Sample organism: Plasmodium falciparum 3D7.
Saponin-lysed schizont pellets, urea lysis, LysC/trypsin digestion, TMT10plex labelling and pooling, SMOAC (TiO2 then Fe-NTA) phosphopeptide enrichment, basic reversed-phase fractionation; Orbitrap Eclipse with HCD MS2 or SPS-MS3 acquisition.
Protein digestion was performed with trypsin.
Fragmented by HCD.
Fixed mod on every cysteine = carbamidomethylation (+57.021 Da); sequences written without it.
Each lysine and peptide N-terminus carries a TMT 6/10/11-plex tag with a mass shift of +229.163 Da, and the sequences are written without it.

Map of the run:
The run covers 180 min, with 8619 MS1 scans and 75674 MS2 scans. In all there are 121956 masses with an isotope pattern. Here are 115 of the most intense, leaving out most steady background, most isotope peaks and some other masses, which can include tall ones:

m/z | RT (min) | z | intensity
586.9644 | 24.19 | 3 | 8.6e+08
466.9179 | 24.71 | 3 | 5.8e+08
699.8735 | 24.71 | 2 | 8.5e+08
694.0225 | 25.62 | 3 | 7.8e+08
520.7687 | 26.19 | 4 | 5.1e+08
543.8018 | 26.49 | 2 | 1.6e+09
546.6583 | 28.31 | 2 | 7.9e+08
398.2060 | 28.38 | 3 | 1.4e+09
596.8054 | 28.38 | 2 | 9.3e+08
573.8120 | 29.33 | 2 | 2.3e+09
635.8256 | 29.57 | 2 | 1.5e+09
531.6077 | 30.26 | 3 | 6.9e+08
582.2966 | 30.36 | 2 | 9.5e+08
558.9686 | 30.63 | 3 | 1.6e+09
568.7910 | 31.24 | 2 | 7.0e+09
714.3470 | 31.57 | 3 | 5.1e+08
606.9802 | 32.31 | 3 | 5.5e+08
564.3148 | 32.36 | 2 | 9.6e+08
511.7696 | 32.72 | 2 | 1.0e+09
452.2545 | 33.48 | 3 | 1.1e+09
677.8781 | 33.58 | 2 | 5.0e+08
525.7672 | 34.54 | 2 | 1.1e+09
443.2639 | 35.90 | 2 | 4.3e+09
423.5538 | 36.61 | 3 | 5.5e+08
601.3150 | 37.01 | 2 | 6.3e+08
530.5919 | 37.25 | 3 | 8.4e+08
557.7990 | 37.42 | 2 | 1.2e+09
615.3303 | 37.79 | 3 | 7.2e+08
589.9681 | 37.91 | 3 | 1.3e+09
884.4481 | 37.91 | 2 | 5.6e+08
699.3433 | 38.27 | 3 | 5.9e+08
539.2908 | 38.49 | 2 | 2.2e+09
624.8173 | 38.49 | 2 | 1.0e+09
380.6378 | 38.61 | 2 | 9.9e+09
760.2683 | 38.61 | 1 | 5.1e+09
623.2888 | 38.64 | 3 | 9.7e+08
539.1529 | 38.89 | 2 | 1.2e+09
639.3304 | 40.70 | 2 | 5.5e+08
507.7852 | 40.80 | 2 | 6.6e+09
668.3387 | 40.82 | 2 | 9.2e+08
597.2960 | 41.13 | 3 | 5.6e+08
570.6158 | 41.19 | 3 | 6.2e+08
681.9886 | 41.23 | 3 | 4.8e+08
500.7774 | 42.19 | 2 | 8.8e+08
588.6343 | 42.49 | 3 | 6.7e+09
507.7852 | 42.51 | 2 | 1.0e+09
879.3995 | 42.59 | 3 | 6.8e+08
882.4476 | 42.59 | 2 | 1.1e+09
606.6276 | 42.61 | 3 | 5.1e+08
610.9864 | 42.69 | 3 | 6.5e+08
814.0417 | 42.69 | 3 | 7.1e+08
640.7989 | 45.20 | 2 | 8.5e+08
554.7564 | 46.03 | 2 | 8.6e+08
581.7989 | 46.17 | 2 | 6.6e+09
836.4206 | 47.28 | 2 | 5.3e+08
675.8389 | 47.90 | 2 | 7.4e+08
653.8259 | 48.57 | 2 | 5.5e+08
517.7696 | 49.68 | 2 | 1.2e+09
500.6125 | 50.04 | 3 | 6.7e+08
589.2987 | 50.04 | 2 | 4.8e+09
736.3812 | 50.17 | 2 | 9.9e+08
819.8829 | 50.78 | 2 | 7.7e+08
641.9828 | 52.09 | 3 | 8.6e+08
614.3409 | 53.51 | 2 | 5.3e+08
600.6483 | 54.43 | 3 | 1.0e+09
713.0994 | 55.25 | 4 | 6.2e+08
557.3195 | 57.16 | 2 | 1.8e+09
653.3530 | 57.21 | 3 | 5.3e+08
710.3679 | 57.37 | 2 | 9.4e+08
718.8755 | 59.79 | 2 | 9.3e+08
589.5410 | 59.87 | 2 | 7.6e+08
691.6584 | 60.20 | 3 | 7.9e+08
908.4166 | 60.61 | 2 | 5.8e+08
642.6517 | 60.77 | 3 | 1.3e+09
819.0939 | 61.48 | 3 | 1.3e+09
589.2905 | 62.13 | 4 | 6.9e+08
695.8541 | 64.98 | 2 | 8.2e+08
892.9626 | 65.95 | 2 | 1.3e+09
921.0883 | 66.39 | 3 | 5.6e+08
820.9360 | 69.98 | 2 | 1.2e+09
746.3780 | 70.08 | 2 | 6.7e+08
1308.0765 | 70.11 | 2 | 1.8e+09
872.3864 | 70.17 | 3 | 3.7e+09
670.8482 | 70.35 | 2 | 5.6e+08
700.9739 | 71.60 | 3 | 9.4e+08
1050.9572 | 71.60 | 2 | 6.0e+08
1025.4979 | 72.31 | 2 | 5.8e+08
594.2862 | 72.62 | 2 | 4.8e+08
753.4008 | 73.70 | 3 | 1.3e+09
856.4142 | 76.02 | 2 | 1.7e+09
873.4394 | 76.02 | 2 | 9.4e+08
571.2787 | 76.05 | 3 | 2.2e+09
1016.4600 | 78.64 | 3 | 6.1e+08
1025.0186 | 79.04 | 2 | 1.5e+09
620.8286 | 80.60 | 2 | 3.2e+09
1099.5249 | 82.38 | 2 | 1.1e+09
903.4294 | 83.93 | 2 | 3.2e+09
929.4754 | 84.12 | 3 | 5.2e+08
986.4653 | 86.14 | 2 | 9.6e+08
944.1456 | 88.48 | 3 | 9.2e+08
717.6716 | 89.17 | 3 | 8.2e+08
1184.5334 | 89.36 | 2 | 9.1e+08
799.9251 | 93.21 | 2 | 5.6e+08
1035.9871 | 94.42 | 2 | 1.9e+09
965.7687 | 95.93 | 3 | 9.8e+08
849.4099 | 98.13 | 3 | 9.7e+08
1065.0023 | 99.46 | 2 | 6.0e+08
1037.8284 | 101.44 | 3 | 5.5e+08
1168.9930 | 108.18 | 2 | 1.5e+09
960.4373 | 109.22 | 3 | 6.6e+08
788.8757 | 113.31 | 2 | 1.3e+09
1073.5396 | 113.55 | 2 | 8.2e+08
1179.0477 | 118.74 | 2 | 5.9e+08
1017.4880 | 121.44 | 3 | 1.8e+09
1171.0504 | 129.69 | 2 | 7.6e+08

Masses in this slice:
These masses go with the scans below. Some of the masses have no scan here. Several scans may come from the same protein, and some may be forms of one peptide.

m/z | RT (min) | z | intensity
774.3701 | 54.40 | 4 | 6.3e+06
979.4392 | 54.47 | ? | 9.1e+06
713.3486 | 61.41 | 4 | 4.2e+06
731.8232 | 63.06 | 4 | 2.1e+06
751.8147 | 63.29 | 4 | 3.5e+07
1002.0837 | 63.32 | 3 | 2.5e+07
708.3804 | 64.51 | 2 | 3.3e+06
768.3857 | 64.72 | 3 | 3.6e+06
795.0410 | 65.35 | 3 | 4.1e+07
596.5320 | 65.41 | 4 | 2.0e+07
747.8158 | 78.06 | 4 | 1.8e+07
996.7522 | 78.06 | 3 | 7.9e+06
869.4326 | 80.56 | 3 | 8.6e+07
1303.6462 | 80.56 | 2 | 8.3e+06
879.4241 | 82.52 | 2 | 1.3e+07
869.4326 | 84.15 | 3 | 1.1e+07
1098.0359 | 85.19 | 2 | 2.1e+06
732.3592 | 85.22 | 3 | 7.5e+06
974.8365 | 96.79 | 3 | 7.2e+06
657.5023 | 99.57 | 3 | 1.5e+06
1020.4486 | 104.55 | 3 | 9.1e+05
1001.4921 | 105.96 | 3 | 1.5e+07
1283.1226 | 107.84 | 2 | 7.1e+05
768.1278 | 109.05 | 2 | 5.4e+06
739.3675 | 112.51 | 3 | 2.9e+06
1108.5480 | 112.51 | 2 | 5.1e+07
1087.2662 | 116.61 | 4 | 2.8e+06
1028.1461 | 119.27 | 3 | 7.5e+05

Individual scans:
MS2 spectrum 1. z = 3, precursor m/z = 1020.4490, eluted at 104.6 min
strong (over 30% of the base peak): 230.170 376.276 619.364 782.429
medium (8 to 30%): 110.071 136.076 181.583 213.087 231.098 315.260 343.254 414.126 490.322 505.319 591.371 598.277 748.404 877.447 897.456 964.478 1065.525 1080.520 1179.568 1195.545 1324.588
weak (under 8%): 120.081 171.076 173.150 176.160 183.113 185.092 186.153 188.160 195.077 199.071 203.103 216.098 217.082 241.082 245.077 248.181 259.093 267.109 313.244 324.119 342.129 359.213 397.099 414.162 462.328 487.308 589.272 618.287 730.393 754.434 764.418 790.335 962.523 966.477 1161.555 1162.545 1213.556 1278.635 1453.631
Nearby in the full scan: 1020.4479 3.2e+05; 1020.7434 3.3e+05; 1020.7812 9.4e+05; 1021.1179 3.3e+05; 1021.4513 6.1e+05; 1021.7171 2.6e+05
Annotated peaks: no ion series assigned
Candidate sequences: unassigned

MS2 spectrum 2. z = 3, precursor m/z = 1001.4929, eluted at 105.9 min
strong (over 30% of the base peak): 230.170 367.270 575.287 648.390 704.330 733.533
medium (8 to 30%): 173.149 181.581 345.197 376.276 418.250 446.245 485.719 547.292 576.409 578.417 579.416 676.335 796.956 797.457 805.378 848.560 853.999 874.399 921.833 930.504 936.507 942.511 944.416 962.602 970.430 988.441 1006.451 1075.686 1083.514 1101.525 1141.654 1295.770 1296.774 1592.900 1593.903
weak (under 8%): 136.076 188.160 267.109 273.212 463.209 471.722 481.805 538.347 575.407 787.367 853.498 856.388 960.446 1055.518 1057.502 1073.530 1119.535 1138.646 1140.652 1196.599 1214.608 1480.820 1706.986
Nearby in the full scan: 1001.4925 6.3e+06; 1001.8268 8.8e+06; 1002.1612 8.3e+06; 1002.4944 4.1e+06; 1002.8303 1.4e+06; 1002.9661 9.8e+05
Annotated peaks:
m/z 376.28: y1
m/z 733.53: y2
m/z 367.27: y2^2+
m/z 848.56: y3
m/z 962.60: y4
m/z 481.81: y4^2+
m/z 1075.69: y5
m/z 538.35: y5^2+
m/z 1295.77: y7
m/z 648.39: y7^2+
m/z 345.20: b1
m/z 446.25: b2
m/z 575.29: b3
m/z 704.33: b4
m/z 805.38: b5
m/z 1592.90: y10-H3PO4
m/z 796.96: y10-H3PO4^2+
m/z 853.50: y11-H3PO4^2+
m/z 787.37: b5-H2O
m/z 874.40: b6-H3PO4
m/z 988.44: b7-H3PO4
m/z 1101.53: b8-H3PO4
m/z 418.25: a2
m/z 547.29: a3
m/z 676.34: a4
m/z 136.08: imm(Y)
m/z 230.17: whole tag
m/z 797.46: y10-H3PO4^2+ iso1
m/z 854.00: y11-H3PO4^2+ iso1
m/z 1296.77: y7 iso1
m/z 1593.90: y10-H3PO4 iso1
Candidate sequences: {"DTEETS(ph)NIILS(ph)DGYINDKK": 0.98}

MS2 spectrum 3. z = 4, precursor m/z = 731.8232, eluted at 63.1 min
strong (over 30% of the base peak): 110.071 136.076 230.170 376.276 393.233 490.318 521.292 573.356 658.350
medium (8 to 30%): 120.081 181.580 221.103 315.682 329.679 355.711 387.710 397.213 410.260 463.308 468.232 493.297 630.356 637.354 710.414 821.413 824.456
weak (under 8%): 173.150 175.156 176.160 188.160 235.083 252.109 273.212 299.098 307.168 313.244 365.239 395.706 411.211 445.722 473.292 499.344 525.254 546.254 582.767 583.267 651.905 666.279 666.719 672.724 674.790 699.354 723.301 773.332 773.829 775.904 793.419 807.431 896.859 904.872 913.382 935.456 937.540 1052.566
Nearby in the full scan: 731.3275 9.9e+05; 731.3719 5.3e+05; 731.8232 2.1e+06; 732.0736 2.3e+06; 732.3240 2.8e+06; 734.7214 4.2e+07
Annotated peaks:
m/z 376.28: y1
m/z 490.32: y2
m/z 637.35: y3
m/z 387.71: y4^2+
m/z 393.23: b1
m/z 521.29: b2
m/z 658.35: b3
m/z 329.68: b3^2+
m/z 821.41: b4
m/z 411.21: b4^2+
m/z 935.46: b5
m/z 468.23: b5^2+
m/z 525.25: b6^2+
m/z 582.77: b7^2+
m/z 473.29: y2-NH3
m/z 573.36: y3-CH4SO
m/z 710.41: y4-CH4SO
m/z 355.71: y4-CH4SO^2+
m/z 824.46: y5-CH4SO
m/z 937.54: y6-CH4SO
m/z 1052.57: y7-CH4SO
m/z 674.79: b9-H3PO4^2+
m/z 913.38: b13-H3PO4^2+
m/z 365.24: a1
m/z 493.30: a2
m/z 630.36: a3
m/z 793.42: a4
m/z 252.11: internal NH
m/z 110.07: imm(H)
m/z 120.08: imm(F)
m/z 136.08: imm(Y)
m/z 230.17: whole tag
m/z 583.27: b7^2+ iso1
Candidate sequences: {"YQHYNNDS(ph)DNTFDLNHM(ox)NK": 0.90, "YQHYNNDSDNT(ph)FDLNHM(ox)NK": 0.05}

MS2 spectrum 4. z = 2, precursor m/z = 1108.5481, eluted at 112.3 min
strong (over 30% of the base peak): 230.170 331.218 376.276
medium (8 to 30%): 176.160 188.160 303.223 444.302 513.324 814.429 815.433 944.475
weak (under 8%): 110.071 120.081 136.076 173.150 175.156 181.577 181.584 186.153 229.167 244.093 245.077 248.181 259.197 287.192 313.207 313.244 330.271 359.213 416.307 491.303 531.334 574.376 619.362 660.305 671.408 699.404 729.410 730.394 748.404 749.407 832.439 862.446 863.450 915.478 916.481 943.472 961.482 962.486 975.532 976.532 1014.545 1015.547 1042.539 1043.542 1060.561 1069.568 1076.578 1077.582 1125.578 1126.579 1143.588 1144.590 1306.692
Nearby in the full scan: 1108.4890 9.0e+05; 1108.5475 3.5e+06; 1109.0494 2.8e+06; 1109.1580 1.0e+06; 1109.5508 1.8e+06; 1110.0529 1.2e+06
Annotated peaks:
m/z 376.28: y1
m/z 491.30: y2
m/z 619.36: y3
m/z 748.40: y4
m/z 862.45: y5
m/z 975.53: y6
m/z 331.22: b1
m/z 444.30: b2
m/z 531.33: b3
m/z 832.44: b5
m/z 961.48: b6
m/z 1060.56: b7
m/z 730.39: y4-H2O
m/z 513.32: b3-H2O
m/z 699.40: b4-H2O
m/z 814.43: b5-H2O
m/z 943.47: b6-H2O
m/z 1042.54: b7-H2O
m/z 1143.59: b8-H3PO4
m/z 303.22: a1
m/z 416.31: a2
m/z 230.17: whole tag
m/z 863.45: y5 iso1
Candidate sequences: {"TISWDEVT(ph)INEQDK": 0.85, "TIS(ph)WDEVTINEQDK": 0.15}

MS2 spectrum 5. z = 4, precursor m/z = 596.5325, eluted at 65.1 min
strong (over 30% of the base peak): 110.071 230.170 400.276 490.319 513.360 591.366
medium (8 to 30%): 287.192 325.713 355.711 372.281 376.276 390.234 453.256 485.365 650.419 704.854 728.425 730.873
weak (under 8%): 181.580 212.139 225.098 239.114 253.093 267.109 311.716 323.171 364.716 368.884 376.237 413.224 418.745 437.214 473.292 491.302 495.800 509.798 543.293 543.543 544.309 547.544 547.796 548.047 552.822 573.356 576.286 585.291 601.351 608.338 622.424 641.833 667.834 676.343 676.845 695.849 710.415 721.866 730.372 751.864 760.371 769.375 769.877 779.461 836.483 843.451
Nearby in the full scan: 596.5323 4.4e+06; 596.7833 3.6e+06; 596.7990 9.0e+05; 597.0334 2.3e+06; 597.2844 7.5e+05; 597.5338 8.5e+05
Annotated peaks:
m/z 376.28: y1
m/z 490.32: y2
m/z 591.37: y3
m/z 728.43: y4
m/z 364.72: y4^2+
m/z 843.45: y5
m/z 287.19: b1
m/z 400.28: b2
m/z 513.36: b3
m/z 650.42: b4
m/z 325.71: b4^2+
m/z 779.46: b5
m/z 390.23: b5^2+
m/z 836.48: b6
m/z 418.75: b6^2+
m/z 473.29: y2-NH3
m/z 573.36: y3-H2O
m/z 710.42: y4-H2O
m/z 355.71: y4-H2O^2+
m/z 413.22: y5-H2O^2+
m/z 585.29: y8-H3PO4^2+
m/z 641.83: y9-H3PO4^2+
m/z 453.26: b7-H3PO4^2+
m/z 509.80: b8-H3PO4^2+
m/z 372.28: a2
m/z 485.37: a3
m/z 622.42: a4
m/z 225.10: internal DH-CO
m/z 239.11: internal HT
m/z 253.09: internal DH
m/z 267.11: internal HE
m/z 437.21: internal LHEG
m/z 110.07: imm(H)
m/z 230.17: whole tag
Candidate sequences: {"GLLHEGS(ph)LS(ph)QEDHTNK": 0.99}

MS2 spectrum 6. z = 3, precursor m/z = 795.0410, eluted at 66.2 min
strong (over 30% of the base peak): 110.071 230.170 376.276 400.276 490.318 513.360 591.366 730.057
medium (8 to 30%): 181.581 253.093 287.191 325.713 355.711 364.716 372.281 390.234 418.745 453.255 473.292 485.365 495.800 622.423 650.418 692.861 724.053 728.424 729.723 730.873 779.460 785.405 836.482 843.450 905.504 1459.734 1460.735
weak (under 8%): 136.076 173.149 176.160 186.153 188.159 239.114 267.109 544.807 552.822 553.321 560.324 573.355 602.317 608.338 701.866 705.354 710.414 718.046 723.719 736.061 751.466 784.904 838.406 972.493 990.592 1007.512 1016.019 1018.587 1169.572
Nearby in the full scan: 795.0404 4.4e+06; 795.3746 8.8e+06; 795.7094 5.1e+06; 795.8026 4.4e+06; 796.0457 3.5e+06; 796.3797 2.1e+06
The same neutral mass as scan 5, at another charge. Shared peaks include that scan's b6, b6^2+, y1, y2, y3, y4, y4^2+ and y5.
Annotated peaks:
m/z 376.28: y1
m/z 490.32: y2
m/z 591.37: y3
m/z 728.42: y4
m/z 364.72: y4^2+
m/z 843.45: y5
m/z 972.49: y6
m/z 287.19: b1
m/z 400.28: b2
m/z 513.36: b3
m/z 650.42: b4
m/z 325.71: b4^2+
m/z 779.46: b5
m/z 390.23: b5^2+
m/z 836.48: b6
m/z 418.75: b6^2+
m/z 473.29: y2-NH3
m/z 573.36: y3-H2O
m/z 710.41: y4-H2O
m/z 355.71: y4-H2O^2+
m/z 1169.57: y8-H3PO4
m/z 905.50: b7-H3PO4
m/z 453.26: b7-H3PO4^2+
m/z 1018.59: b8-H3PO4
m/z 372.28: a2
m/z 485.37: a3
m/z 622.42: a4
m/z 751.47: a5
m/z 239.11: internal HT
m/z 253.09: internal DH
m/z 267.11: internal HE
m/z 110.07: imm(H)
m/z 230.17: whole tag
Candidate sequences: {"GLLHEGS(ph)LS(ph)QEDHTNK": 0.99}

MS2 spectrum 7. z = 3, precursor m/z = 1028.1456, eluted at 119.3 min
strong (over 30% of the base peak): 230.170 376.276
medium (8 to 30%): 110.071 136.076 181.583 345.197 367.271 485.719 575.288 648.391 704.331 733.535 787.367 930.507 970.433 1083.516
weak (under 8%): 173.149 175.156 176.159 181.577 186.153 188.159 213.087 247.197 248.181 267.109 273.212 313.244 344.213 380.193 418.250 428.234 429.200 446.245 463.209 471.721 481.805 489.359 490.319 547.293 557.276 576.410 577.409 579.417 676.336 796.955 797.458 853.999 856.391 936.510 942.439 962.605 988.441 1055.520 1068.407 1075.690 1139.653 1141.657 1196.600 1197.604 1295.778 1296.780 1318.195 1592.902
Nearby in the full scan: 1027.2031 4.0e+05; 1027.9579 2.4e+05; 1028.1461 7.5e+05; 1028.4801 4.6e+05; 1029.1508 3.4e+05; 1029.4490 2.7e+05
Relative to scan 2, this peptide measures about 79.96 Da heavier. The peaks in common include that scan's y1, y2, y2^2+, y4, y4^2+, y5, y7 and y7^2+.
Annotated peaks:
m/z 376.28: y1
m/z 733.54: y2
m/z 367.27: y2^2+
m/z 962.61: y4
m/z 481.81: y4^2+
m/z 1075.69: y5
m/z 1295.78: y7
m/z 648.39: y7^2+
m/z 345.20: b1
m/z 446.25: b2
m/z 575.29: b3
m/z 704.33: b4
m/z 1592.90: y10-H3PO4
m/z 796.96: y10-H3PO4^2+
m/z 428.23: b2-H2O
m/z 557.28: b3-H2O
m/z 787.37: b5-H3PO4
m/z 1068.41: b7-H3PO4
m/z 418.25: a2
m/z 547.29: a3
m/z 676.34: a4
m/z 136.08: imm(Y)
m/z 230.17: whole tag
m/z 797.46: y10-H3PO4^2+ iso1
m/z 1296.78: y7 iso1
Candidate sequences: {"DTEET(ph)S(ph)NIILS(ph)DGYINDKK": 0.85, "none of these": 0.15}

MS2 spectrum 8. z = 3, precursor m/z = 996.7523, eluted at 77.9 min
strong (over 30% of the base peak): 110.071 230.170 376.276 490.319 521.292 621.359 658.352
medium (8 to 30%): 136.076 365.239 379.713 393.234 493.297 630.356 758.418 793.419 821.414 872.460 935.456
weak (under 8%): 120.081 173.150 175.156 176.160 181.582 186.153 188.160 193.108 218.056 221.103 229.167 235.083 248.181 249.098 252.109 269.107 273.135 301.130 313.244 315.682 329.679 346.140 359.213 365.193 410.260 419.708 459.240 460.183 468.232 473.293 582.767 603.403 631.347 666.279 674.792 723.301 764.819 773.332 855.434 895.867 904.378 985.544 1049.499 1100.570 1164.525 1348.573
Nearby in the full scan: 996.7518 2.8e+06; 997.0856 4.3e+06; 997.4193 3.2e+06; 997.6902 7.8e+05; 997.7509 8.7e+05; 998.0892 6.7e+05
Compared with scan 3, this peptide measures about 63.97 Da heavier. Recurring here: scan 3's b3, b3^2+, b4, b5, b5^2+, b7^2+, y1 and y2.
Annotated peaks:
m/z 376.28: y1
m/z 490.32: y2
m/z 621.36: y3
m/z 758.42: y4
m/z 379.71: y4^2+
m/z 872.46: y5
m/z 985.54: y6
m/z 1100.57: y7
m/z 393.23: b1
m/z 521.29: b2
m/z 658.35: b3
m/z 329.68: b3^2+
m/z 821.41: b4
m/z 935.46: b5
m/z 468.23: b5^2+
m/z 1049.50: b6
m/z 1164.53: b7
m/z 582.77: b7^2+
m/z 473.29: y2-NH3
m/z 855.43: y5-NH3
m/z 1348.57: b9-H3PO4
m/z 674.79: b9-H3PO4^2+
m/z 365.24: a1
m/z 493.30: a2
m/z 630.36: a3
m/z 793.42: a4
m/z 252.11: internal NH
m/z 269.11: internal HM
m/z 273.14: internal HY-CO
m/z 301.13: internal HY
m/z 365.19: internal LNH
m/z 110.07: imm(H)
m/z 120.08: imm(F)
m/z 136.08: imm(Y)
m/z 230.17: whole tag
Candidate sequences: {"YQHYNNDS(ph)DNT(ph)FDLNHMNK": 0.99}

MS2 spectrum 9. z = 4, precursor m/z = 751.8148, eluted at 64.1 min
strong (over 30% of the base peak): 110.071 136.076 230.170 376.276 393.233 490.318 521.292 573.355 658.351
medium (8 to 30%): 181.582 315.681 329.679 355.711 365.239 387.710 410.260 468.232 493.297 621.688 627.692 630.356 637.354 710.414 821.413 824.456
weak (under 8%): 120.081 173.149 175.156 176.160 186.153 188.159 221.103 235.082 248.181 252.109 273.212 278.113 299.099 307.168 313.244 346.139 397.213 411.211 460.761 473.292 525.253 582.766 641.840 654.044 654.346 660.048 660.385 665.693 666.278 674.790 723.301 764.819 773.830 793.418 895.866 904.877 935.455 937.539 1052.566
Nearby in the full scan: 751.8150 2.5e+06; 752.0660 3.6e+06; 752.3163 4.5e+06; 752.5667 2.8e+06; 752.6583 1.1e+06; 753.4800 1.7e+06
Compared with scan 3, the neutral mass is about 79.97 Da heavier. The peaks in common include scan 3's b5, b5^2+, b6^2+, b7^2+, y1, y2, y3 and y4^2+.
Annotated peaks:
m/z 376.28: y1
m/z 490.32: y2
m/z 637.35: y3
m/z 387.71: y4^2+
m/z 393.23: b1
m/z 521.29: b2
m/z 658.35: b3
m/z 329.68: b3^2+
m/z 821.41: b4
m/z 411.21: b4^2+
m/z 935.46: b5
m/z 468.23: b5^2+
m/z 525.25: b6^2+
m/z 582.77: b7^2+
m/z 473.29: y2-NH3
m/z 573.36: y3-CH4SO
m/z 710.41: y4-CH4SO
m/z 355.71: y4-CH4SO^2+
m/z 824.46: y5-CH4SO
m/z 937.54: y6-CH4SO
m/z 1052.57: y7-CH4SO
m/z 674.79: b9-H3PO4^2+
m/z 365.24: a1
m/z 493.30: a2
m/z 630.36: a3
m/z 793.42: a4
m/z 252.11: internal NH
m/z 278.11: internal YN
m/z 110.07: imm(H)
m/z 120.08: imm(F)
m/z 136.08: imm(Y)
m/z 230.17: whole tag
Candidate sequences: {"YQHYNNDS(ph)DNT(ph)FDLNHM(ox)NK": 0.99}

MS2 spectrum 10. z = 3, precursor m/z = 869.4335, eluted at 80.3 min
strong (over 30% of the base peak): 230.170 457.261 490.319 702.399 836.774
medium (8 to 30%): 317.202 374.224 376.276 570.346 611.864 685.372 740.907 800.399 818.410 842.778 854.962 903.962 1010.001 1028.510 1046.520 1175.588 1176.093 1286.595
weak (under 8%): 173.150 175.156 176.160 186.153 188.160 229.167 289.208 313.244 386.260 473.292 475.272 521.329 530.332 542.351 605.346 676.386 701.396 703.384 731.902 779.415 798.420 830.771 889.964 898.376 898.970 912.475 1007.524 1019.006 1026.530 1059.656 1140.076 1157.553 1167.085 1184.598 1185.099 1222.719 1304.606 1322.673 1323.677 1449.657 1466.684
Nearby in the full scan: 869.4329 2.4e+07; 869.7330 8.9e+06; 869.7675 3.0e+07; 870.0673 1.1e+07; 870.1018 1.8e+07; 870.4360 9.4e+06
Annotated peaks:
m/z 376.28: y1
m/z 490.32: y2
m/z 605.35: y3
m/z 702.40: y4
m/z 1059.66: y5
m/z 530.33: y5^2+
m/z 1222.72: y6
m/z 611.86: y6^2+
m/z 676.39: y7^2+
m/z 740.91: y8^2+
m/z 798.42: y9^2+
m/z 854.96: y10^2+
m/z 912.48: y11^2+
m/z 1026.53: y13^2+
m/z 317.20: b1
m/z 374.22: b2
m/z 898.38: b6
m/z 473.29: y2-NH3
m/z 521.33: y5-H2O^2+
m/z 731.90: y8-H2O^2+
m/z 457.26: b3-H3PO4
m/z 570.35: b4-H3PO4
m/z 685.37: b5-H3PO4
m/z 800.40: b6-H3PO4
m/z 1028.51: b8-H3PO4
m/z 1157.55: b9-H3PO4
m/z 1286.60: b10-H3PO4
m/z 1449.66: b11-H3PO4
m/z 903.96: b12-H3PO4^2+
m/z 1010.00: b14-H3PO4^2+
m/z 289.21: a1
m/z 836.77: precursor-H3PO4^3+
m/z 779.42: internal EEYK
m/z 230.17: whole tag
Candidate sequences: {"SGT(ph)LDDIDEEYKPDNK": 0.99}

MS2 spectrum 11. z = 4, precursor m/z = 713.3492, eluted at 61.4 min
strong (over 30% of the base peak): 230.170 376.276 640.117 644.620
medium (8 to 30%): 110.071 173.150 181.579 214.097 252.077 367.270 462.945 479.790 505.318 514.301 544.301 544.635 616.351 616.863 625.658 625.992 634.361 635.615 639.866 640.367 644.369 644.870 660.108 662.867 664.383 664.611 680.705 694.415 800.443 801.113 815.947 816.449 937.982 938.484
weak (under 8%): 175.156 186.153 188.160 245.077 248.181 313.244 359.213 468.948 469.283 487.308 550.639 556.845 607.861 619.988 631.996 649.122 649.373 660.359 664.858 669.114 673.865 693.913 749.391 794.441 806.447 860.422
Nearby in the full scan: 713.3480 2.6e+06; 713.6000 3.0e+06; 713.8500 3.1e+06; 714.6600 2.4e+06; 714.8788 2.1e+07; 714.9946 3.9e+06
Annotated peaks: no ion series assigned
Candidate sequences: unknown

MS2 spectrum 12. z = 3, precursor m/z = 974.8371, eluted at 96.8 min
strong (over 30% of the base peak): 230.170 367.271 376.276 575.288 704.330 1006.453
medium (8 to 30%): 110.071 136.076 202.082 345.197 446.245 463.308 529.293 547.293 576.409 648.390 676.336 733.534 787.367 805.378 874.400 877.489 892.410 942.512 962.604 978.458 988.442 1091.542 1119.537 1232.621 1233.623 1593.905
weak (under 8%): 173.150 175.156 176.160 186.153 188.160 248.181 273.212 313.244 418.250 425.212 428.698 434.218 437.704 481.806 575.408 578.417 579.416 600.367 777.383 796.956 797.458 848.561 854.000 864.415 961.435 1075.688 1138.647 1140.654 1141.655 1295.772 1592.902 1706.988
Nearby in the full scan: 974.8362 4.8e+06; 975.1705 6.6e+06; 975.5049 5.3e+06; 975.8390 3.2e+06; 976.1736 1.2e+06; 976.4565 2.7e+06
Compared with scan 2, the neutral mass is about 79.97 Da lighter. The peaks in common include that scan's y2, y2^2+, y3, y4, y4^2+, y5, y7 and y7^2+.
Annotated peaks:
m/z 376.28: y1
m/z 733.53: y2
m/z 367.27: y2^2+
m/z 848.56: y3
m/z 962.60: y4
m/z 481.81: y4^2+
m/z 1075.69: y5
m/z 1295.77: y7
m/z 648.39: y7^2+
m/z 345.20: b1
m/z 446.25: b2
m/z 575.29: b3
m/z 704.33: b4
m/z 805.38: b5
m/z 892.41: b6
m/z 1006.45: b7
m/z 1119.54: b8
m/z 1232.62: b9
m/z 1592.90: y10-H3PO4
m/z 796.96: y10-H3PO4^2+
m/z 787.37: b5-H2O
m/z 874.40: b6-H2O
m/z 988.44: b7-H2O
m/z 418.25: a2
m/z 547.29: a3
m/z 676.34: a4
m/z 777.38: a5
m/z 864.42: a6
m/z 978.46: a7
m/z 1091.54: a8
m/z 202.08: internal SN
m/z 136.08: imm(Y)
m/z 230.17: whole tag
m/z 797.46: y10-H3PO4^2+ iso1
m/z 1233.62: b9 iso1
m/z 1593.91: y10-H3PO4 iso1
Candidate sequences: {"DTEETSNIILS(ph)DGYINDKK": 0.99}

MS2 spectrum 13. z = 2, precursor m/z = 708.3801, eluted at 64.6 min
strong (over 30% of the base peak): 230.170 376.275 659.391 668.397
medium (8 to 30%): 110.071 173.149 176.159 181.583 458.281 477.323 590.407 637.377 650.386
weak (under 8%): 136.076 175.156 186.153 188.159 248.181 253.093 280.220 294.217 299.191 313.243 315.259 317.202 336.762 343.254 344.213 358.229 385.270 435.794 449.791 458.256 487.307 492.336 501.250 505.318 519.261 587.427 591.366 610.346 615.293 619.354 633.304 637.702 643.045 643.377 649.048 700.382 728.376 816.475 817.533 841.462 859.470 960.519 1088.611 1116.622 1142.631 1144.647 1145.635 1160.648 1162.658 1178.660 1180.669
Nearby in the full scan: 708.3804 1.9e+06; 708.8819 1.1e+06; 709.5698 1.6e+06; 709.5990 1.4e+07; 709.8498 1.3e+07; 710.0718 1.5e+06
Annotated peaks:
m/z 376.28: y1
m/z 477.32: y2
m/z 343.25: b1
m/z 458.28: b2
m/z 841.46: b6-H3PO4
m/z 315.26: a1
m/z 659.39: precursor-H3PO4^2+
m/z 230.17: whole tag
Candidate sequences: {"LDT(ph)SNVTK": 0.20, "LDTS(ph)NVTK": 0.20, "none of these": 0.60}

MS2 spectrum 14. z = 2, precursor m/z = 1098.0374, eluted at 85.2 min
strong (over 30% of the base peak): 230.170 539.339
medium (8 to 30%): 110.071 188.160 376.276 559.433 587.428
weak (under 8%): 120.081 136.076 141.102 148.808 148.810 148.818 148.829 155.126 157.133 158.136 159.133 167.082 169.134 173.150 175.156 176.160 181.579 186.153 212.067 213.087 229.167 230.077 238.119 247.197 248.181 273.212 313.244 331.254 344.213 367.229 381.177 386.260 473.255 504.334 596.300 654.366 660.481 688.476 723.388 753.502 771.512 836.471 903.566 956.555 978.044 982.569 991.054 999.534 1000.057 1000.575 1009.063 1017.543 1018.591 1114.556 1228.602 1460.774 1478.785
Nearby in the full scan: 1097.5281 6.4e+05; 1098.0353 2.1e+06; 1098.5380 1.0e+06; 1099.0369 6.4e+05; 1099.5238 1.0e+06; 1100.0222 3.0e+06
Annotated peaks:
m/z 376.28: y1
m/z 539.34: y2
m/z 654.37: y3
m/z 587.43: b1
m/z 688.48: b2
m/z 723.39: y4-H3PO4
m/z 836.47: y5-H3PO4
m/z 999.53: y6-H3PO4
m/z 1114.56: y7-H3PO4
m/z 1228.60: y8-H3PO4
m/z 771.51: b3-H3PO4
m/z 1000.58: b5-H3PO4
m/z 559.43: a1
m/z 660.48: a2
m/z 136.08: imm(Y)
m/z 230.17: whole tag
Candidate sequences: {"KTT(ph)NDYLS(ph)DYK": 0.95}

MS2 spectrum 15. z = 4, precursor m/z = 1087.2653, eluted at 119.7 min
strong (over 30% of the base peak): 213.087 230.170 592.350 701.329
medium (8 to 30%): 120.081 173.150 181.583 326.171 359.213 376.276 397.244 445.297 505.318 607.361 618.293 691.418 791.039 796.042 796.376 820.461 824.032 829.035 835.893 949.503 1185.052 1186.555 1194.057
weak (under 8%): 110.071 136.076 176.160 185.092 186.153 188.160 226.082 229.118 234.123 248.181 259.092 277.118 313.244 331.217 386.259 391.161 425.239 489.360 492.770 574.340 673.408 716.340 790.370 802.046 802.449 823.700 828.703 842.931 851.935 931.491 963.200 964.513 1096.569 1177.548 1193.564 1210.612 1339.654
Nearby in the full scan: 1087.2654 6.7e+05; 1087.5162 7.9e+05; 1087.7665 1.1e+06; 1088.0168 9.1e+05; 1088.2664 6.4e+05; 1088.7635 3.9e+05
Annotated peaks: no ion series assigned
Candidate sequences: unassigned

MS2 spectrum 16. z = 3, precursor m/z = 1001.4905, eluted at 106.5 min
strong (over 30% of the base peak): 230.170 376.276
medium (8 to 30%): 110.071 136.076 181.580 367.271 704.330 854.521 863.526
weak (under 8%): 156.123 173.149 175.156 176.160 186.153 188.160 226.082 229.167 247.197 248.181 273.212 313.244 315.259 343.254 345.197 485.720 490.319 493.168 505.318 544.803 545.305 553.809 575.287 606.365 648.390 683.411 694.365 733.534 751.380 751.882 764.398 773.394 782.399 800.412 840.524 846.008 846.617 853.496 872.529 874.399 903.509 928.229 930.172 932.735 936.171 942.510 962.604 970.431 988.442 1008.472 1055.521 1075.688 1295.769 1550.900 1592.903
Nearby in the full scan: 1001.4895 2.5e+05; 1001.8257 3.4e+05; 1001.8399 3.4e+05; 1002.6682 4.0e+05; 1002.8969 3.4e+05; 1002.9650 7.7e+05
Same precursor as scan 2. Shared peaks include scan 2's b4, y1, y2, y2^2+, y4, y5, y7 and y7^2+.
Annotated peaks:
m/z 376.28: y1
m/z 733.53: y2
m/z 367.27: y2^2+
m/z 962.60: y4
m/z 1075.69: y5
m/z 1295.77: y7
m/z 648.39: y7^2+
m/z 345.20: b1
m/z 575.29: b3
m/z 704.33: b4
m/z 1592.90: y10-H3PO4
m/z 853.50: y11-H3PO4^2+
m/z 874.40: b6-H3PO4
m/z 988.44: b7-H3PO4
m/z 136.08: imm(Y)
m/z 230.17: whole tag
Candidate sequences: {"DTEETS(ph)NIILS(ph)DGYINDKK": 0.60, "DTEET(ph)SNIILS(ph)DGYINDKK": 0.35}

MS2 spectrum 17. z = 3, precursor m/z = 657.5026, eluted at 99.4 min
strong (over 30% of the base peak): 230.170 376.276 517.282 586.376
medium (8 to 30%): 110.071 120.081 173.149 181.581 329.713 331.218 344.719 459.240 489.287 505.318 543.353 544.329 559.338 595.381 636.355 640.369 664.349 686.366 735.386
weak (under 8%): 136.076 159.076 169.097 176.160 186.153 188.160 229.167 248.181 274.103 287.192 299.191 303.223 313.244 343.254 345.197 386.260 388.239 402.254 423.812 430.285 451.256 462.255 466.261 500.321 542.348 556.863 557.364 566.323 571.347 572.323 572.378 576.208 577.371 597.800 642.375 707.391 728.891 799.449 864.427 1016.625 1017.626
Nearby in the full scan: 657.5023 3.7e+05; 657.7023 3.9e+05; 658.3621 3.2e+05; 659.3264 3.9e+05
Annotated peaks: no ion series assigned
Candidate sequences: unidentified

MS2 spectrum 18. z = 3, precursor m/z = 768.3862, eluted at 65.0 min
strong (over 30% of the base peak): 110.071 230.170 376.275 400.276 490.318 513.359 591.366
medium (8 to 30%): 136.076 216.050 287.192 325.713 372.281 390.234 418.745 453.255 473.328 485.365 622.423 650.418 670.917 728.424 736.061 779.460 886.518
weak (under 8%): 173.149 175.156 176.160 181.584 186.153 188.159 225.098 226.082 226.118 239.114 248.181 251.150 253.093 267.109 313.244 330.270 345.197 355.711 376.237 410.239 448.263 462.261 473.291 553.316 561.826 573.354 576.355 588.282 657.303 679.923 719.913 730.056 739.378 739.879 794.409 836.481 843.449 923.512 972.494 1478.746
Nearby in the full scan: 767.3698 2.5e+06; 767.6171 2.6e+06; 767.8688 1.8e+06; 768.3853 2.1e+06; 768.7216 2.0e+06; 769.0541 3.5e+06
Relative to scan 5, the neutral mass is about 79.96 Da lighter. The peaks in common include that scan's b5^2+, b6, b6^2+, y1, y2, y3, y4 and y5.
Annotated peaks:
m/z 376.28: y1
m/z 490.32: y2
m/z 591.37: y3
m/z 728.42: y4
m/z 843.45: y5
m/z 972.49: y6
m/z 287.19: b1
m/z 400.28: b2
m/z 513.36: b3
m/z 650.42: b4
m/z 325.71: b4^2+
m/z 779.46: b5
m/z 390.23: b5^2+
m/z 836.48: b6
m/z 418.75: b6^2+
m/z 923.51: b7
m/z 462.26: b7^2+
m/z 473.29: y2-NH3
m/z 573.35: y3-H2O
m/z 355.71: y4-H2O^2+
m/z 453.26: b7-H2O^2+
m/z 553.32: b9-H3PO4^2+
m/z 739.38: b12-H3PO4^2+
m/z 372.28: a2
m/z 485.37: a3
m/z 622.42: a4
m/z 225.10: internal DH-CO
m/z 239.11: internal HT
m/z 251.15: internal LH
m/z 253.09: internal DH
m/z 267.11: internal HE
m/z 110.07: imm(H)
m/z 230.17: whole tag
m/z 739.88: b12-H3PO4^2+ iso1
Candidate sequences: {"GLLHEGSLS(ph)QEDHTNK": 0.80, "GLLHEGS(ph)LSQEDHTNK": 0.20}

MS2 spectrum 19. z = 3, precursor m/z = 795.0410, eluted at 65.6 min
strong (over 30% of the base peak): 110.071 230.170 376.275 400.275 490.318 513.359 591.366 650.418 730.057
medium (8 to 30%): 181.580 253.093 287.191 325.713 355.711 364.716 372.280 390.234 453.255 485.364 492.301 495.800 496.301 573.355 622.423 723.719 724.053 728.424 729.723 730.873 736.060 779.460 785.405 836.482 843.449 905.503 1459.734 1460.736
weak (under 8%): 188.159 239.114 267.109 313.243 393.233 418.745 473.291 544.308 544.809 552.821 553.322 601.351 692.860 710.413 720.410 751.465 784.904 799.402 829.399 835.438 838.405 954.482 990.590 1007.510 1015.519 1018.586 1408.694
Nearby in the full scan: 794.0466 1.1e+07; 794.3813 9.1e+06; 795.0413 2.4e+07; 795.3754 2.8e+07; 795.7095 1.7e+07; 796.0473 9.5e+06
Same precursor as scan 6. Recurring here: scan 6's b6, b6^2+, y1, y2, y3, y4, y4^2+ and y5.
Annotated peaks:
m/z 376.28: y1
m/z 490.32: y2
m/z 591.37: y3
m/z 728.42: y4
m/z 364.72: y4^2+
m/z 843.45: y5
m/z 287.19: b1
m/z 400.28: b2
m/z 513.36: b3
m/z 650.42: b4
m/z 325.71: b4^2+
m/z 779.46: b5
m/z 390.23: b5^2+
m/z 836.48: b6
m/z 418.75: b6^2+
m/z 473.29: y2-NH3
m/z 573.36: y3-H2O
m/z 710.41: y4-H2O
m/z 355.71: y4-H2O^2+
m/z 954.48: y6-H2O
m/z 905.50: b7-H3PO4
m/z 453.26: b7-H3PO4^2+
m/z 1018.59: b8-H3PO4
m/z 372.28: a2
m/z 485.36: a3
m/z 622.42: a4
m/z 751.47: a5
m/z 239.11: internal HT
m/z 253.09: internal DH
m/z 267.11: internal HE
m/z 110.07: imm(H)
m/z 230.17: whole tag
Candidate sequences: {"GLLHEGS(ph)LS(ph)QEDHTNK": 0.99}

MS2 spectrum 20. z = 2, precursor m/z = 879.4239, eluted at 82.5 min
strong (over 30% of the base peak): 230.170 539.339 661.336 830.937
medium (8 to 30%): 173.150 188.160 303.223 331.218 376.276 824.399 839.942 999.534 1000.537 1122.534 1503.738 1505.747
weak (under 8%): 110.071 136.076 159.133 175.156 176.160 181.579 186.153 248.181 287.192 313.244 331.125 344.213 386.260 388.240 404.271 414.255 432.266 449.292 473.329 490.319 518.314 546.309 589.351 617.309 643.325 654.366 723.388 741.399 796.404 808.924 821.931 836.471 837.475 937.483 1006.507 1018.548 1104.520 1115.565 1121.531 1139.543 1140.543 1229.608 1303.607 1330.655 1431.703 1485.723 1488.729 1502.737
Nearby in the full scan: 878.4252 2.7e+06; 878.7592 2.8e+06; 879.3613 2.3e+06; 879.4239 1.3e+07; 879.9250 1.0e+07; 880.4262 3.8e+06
Compared with scan 14, the neutral mass is about 437.23 Da lighter. Shared peaks include that scan's y1, y2 and y3.
Annotated peaks:
m/z 376.28: y1
m/z 539.34: y2
m/z 654.37: y3
m/z 331.22: b1
m/z 432.27: b2
m/z 546.31: b3
m/z 661.34: b4
m/z 824.40: b5
m/z 937.48: b6
m/z 723.39: y4-H3PO4
m/z 836.47: y5-H3PO4
m/z 999.53: y6-H3PO4
m/z 414.26: b2-H2O
m/z 643.33: b4-H2O
m/z 1006.51: b7-H3PO4
m/z 1121.53: b8-H3PO4
m/z 303.22: a1
m/z 404.27: a2
m/z 518.31: a3
m/z 796.40: a5
m/z 331.13: internal TND
m/z 136.08: imm(Y)
m/z 230.17: whole tag
Candidate sequences: {"TTNDYLS(ph)DYK": 0.99}

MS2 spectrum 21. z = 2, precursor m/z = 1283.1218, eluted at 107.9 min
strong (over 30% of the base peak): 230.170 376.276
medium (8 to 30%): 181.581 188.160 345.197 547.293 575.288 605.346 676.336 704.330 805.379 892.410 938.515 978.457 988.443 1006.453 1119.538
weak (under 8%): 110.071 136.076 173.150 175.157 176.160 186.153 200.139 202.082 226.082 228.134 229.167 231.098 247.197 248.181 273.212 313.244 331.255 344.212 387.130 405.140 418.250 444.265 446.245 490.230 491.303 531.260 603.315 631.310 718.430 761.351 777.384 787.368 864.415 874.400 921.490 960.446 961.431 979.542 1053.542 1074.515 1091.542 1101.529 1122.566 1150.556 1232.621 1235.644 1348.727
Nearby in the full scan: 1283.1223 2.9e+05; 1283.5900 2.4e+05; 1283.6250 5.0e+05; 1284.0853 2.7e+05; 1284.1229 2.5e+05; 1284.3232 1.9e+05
Against scan 12, this peptide measures about 357.26 Da lighter. The peaks in common include scan 12's b3, b4, b5, b6, b7, b8, b9 and y1. Shifted by that mass: scan 12's y3 to 491.30 (y2 here), y4 to 605.35 (y3 here), y5 to 718.43 (y4 here), y7 to 938.52 (y6 here).
Annotated peaks:
m/z 376.28: y1
m/z 491.30: y2
m/z 605.35: y3
m/z 718.43: y4
m/z 938.52: y6
m/z 1053.54: y7
m/z 345.20: b1
m/z 446.25: b2
m/z 575.29: b3
m/z 704.33: b4
m/z 805.38: b5
m/z 892.41: b6
m/z 1006.45: b7
m/z 1119.54: b8
m/z 1232.62: b9
m/z 921.49: y6-NH3
m/z 1122.57: y8-H3PO4
m/z 1235.64: y9-H3PO4
m/z 1348.73: y10-H3PO4
m/z 787.37: b5-H2O
m/z 874.40: b6-H2O
m/z 988.44: b7-H2O
m/z 1101.53: b8-H2O
m/z 418.25: a2
m/z 547.29: a3
m/z 676.34: a4
m/z 777.38: a5
m/z 864.42: a6
m/z 978.46: a7
m/z 1091.54: a8
m/z 200.14: internal NI-CO
m/z 202.08: internal SN
m/z 228.13: internal NI
m/z 231.10: internal TE
m/z 136.08: imm(Y)
m/z 230.17: whole tag
Candidate sequences: {"DTEETSNIILS(ph)DGYINDK": 0.99}

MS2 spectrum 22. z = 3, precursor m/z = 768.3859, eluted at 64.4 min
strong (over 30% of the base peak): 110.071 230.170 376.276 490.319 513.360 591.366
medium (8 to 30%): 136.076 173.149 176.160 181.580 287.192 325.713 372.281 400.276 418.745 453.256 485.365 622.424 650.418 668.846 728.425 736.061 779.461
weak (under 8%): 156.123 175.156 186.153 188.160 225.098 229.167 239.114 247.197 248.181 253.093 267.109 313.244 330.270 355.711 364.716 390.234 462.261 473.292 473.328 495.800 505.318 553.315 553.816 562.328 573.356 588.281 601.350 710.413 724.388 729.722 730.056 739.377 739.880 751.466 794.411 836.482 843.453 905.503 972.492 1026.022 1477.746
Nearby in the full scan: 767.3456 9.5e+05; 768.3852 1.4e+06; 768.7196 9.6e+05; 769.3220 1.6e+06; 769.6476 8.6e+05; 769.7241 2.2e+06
Against scan 5, this peptide measures about 79.97 Da lighter. Recurring here: that scan's b6, b6^2+, y1, y2, y3, y4, y4^2+ and y5.
Annotated peaks:
m/z 376.28: y1
m/z 490.32: y2
m/z 591.37: y3
m/z 728.43: y4
m/z 364.72: y4^2+
m/z 843.45: y5
m/z 972.49: y6
m/z 287.19: b1
m/z 400.28: b2
m/z 513.36: b3
m/z 650.42: b4
m/z 325.71: b4^2+
m/z 779.46: b5
m/z 390.23: b5^2+
m/z 836.48: b6
m/z 418.75: b6^2+
m/z 473.29: y2-NH3
m/z 573.36: y3-H2O
m/z 710.41: y4-H2O
m/z 355.71: y4-H2O^2+
m/z 905.50: b7-H3PO4
m/z 453.26: b7-H3PO4^2+
m/z 553.32: b9-H3PO4^2+
m/z 1477.75: b12-H3PO4
m/z 739.38: b12-H3PO4^2+
m/z 372.28: a2
m/z 485.37: a3
m/z 622.42: a4
m/z 751.47: a5
m/z 225.10: internal DH-CO
m/z 239.11: internal HT
m/z 253.09: internal DH
m/z 267.11: internal HE
m/z 110.07: imm(H)
m/z 230.17: whole tag
m/z 553.82: b9-H3PO4^2+ iso1
m/z 739.88: b12-H3PO4^2+ iso1
Candidate sequences: {"GLLHEGS(ph)LSQEDHTNK": 0.55, "GLLHEGSLS(ph)QEDHTNK": 0.45}

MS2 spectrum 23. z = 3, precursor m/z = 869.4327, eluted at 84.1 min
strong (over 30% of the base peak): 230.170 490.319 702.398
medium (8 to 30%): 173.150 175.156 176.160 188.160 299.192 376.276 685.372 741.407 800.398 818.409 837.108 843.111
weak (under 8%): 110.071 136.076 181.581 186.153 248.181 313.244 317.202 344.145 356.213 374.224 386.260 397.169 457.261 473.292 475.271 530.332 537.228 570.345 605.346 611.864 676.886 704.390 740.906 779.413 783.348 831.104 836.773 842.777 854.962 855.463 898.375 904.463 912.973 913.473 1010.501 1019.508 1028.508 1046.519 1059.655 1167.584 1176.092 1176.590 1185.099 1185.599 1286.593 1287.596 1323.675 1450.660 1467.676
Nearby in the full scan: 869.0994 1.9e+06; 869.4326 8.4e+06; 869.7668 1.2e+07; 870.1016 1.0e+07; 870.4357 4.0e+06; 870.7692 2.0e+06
The same precursor as scan 10, but 4 min later. A modification may sit on another residue here, which would move the fragments between the two sites. Recurring here: scan 10's y2, y3, y4, y5, y5^2+, y6^2+, y8^2+ and y10^2+.
Annotated peaks:
m/z 376.28: y1
m/z 490.32: y2
m/z 605.35: y3
m/z 702.40: y4
m/z 1059.66: y5
m/z 530.33: y5^2+
m/z 611.86: y6^2+
m/z 740.91: y8^2+
m/z 854.96: y10^2+
m/z 397.17: b1
m/z 783.35: b5
m/z 898.38: b6
m/z 473.29: y2-NH3
m/z 356.21: b2-H3PO4
m/z 457.26: b3-H3PO4
m/z 537.23: b3-H2O
m/z 570.35: b4-H3PO4
m/z 685.37: b5-H3PO4
m/z 800.40: b6-H3PO4
m/z 1028.51: b8-H3PO4
m/z 1286.59: b10-H3PO4
m/z 836.77: precursor-H3PO4^3+
m/z 344.15: internal LDD
m/z 779.41: internal EEYK
m/z 136.08: imm(Y)
m/z 230.17: whole tag
m/z 741.41: y8^2+ iso1
m/z 855.46: y10^2+ iso1
m/z 1287.60: b10-H3PO4 iso1
Candidate sequences: {"S(ph)GTLDDIDEEYKPDNK": 0.55, "SGT(ph)LDDIDEEYKPDNK": 0.40}

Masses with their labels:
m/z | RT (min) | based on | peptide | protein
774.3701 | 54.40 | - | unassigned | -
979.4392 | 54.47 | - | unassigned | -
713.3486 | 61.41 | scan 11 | unassigned | -
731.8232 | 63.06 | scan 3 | YQHYNNDS(ph)DNTFDLNHM(ox)NK (site uncertain) | Uncharacterized protein (Q8IHX8)
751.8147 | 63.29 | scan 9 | YQHYNNDS(ph)DNT(ph)FDLNHM(ox)NK | Uncharacterized protein (Q8IHX8)
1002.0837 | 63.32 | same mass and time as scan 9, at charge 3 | YQHYNNDS(ph)DNT(ph)FDLNHM(ox)NK | Uncharacterized protein (Q8IHX8)
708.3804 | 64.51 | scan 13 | LDT(ph)SNVTK (only a guess) | Uncharacterized protein (Q8IHX8), if the peptide is right
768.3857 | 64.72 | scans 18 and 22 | GLLHEGSLS(ph)QEDHTNK (site uncertain) | Uncharacterized protein (Q8IHX8)
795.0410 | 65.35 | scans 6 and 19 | GLLHEGS(ph)LS(ph)QEDHTNK | Uncharacterized protein (Q8IHX8)
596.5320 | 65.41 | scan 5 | GLLHEGS(ph)LS(ph)QEDHTNK | Uncharacterized protein (Q8IHX8)
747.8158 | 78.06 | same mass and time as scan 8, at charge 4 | YQHYNNDS(ph)DNT(ph)FDLNHMNK | Uncharacterized protein (Q8IHX8)
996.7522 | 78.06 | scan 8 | YQHYNNDS(ph)DNT(ph)FDLNHMNK | Uncharacterized protein (Q8IHX8)
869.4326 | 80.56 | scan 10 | SGT(ph)LDDIDEEYKPDNK | Protein phosphatase inhibitor 2 (C0H480)
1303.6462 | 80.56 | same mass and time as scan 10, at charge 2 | SGT(ph)LDDIDEEYKPDNK | Protein phosphatase inhibitor 2 (C0H480)
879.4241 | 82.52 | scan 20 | TTNDYLS(ph)DYK | Uncharacterized protein (Q8IHX8)
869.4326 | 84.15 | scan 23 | S(ph)GTLDDIDEEYKPDNK (site uncertain) | Protein phosphatase inhibitor 2 (C0H480)
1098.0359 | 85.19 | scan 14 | KTT(ph)NDYLS(ph)DYK | Uncharacterized protein (Q8IHX8)
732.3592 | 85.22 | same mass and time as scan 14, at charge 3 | KTT(ph)NDYLS(ph)DYK | Uncharacterized protein (Q8IHX8)
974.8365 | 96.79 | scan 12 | DTEETSNIILS(ph)DGYINDKK | Uncharacterized protein (Q8IHX8)
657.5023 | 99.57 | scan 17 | unassigned | -
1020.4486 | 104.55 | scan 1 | unassigned | -
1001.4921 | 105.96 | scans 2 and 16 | DTEETS(ph)NIILS(ph)DGYINDKK | Uncharacterized protein (Q8IHX8)
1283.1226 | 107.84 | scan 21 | DTEETSNIILS(ph)DGYINDK | Uncharacterized protein (Q8IHX8)
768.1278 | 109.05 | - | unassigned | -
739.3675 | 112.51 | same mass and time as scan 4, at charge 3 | TISWDEVT(ph)INEQDK (site uncertain) | Protein phosphatase inhibitor 2 (C0H480)
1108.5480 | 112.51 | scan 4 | TISWDEVT(ph)INEQDK (site uncertain) | Protein phosphatase inhibitor 2 (C0H480)
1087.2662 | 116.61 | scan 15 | unassigned | -
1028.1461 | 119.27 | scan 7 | DTEET(ph)S(ph)NIILS(ph)DGYINDKK | Uncharacterized protein (Q8IHX8)

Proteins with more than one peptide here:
- Scans 2, 3, 5, 6, 7, 8, 9, 12, 14, 16, 18, 19, 20, 21 and 22: 6 peptides of Uncharacterized protein (PF3D7_1138700, Q8IHX8). These scans cover residues 1196-1214, 1352-1370, 1412-1427 and 1453-1463 of its 1870 residues. Scan 13 may belong here too.
- Scans 4, 10 and 23: 2 peptides of Protein phosphatase inhibitor 2 (PF3D7_0320000, C0H480). These scans cover residues 13-26 and 115-130 of its 144 residues.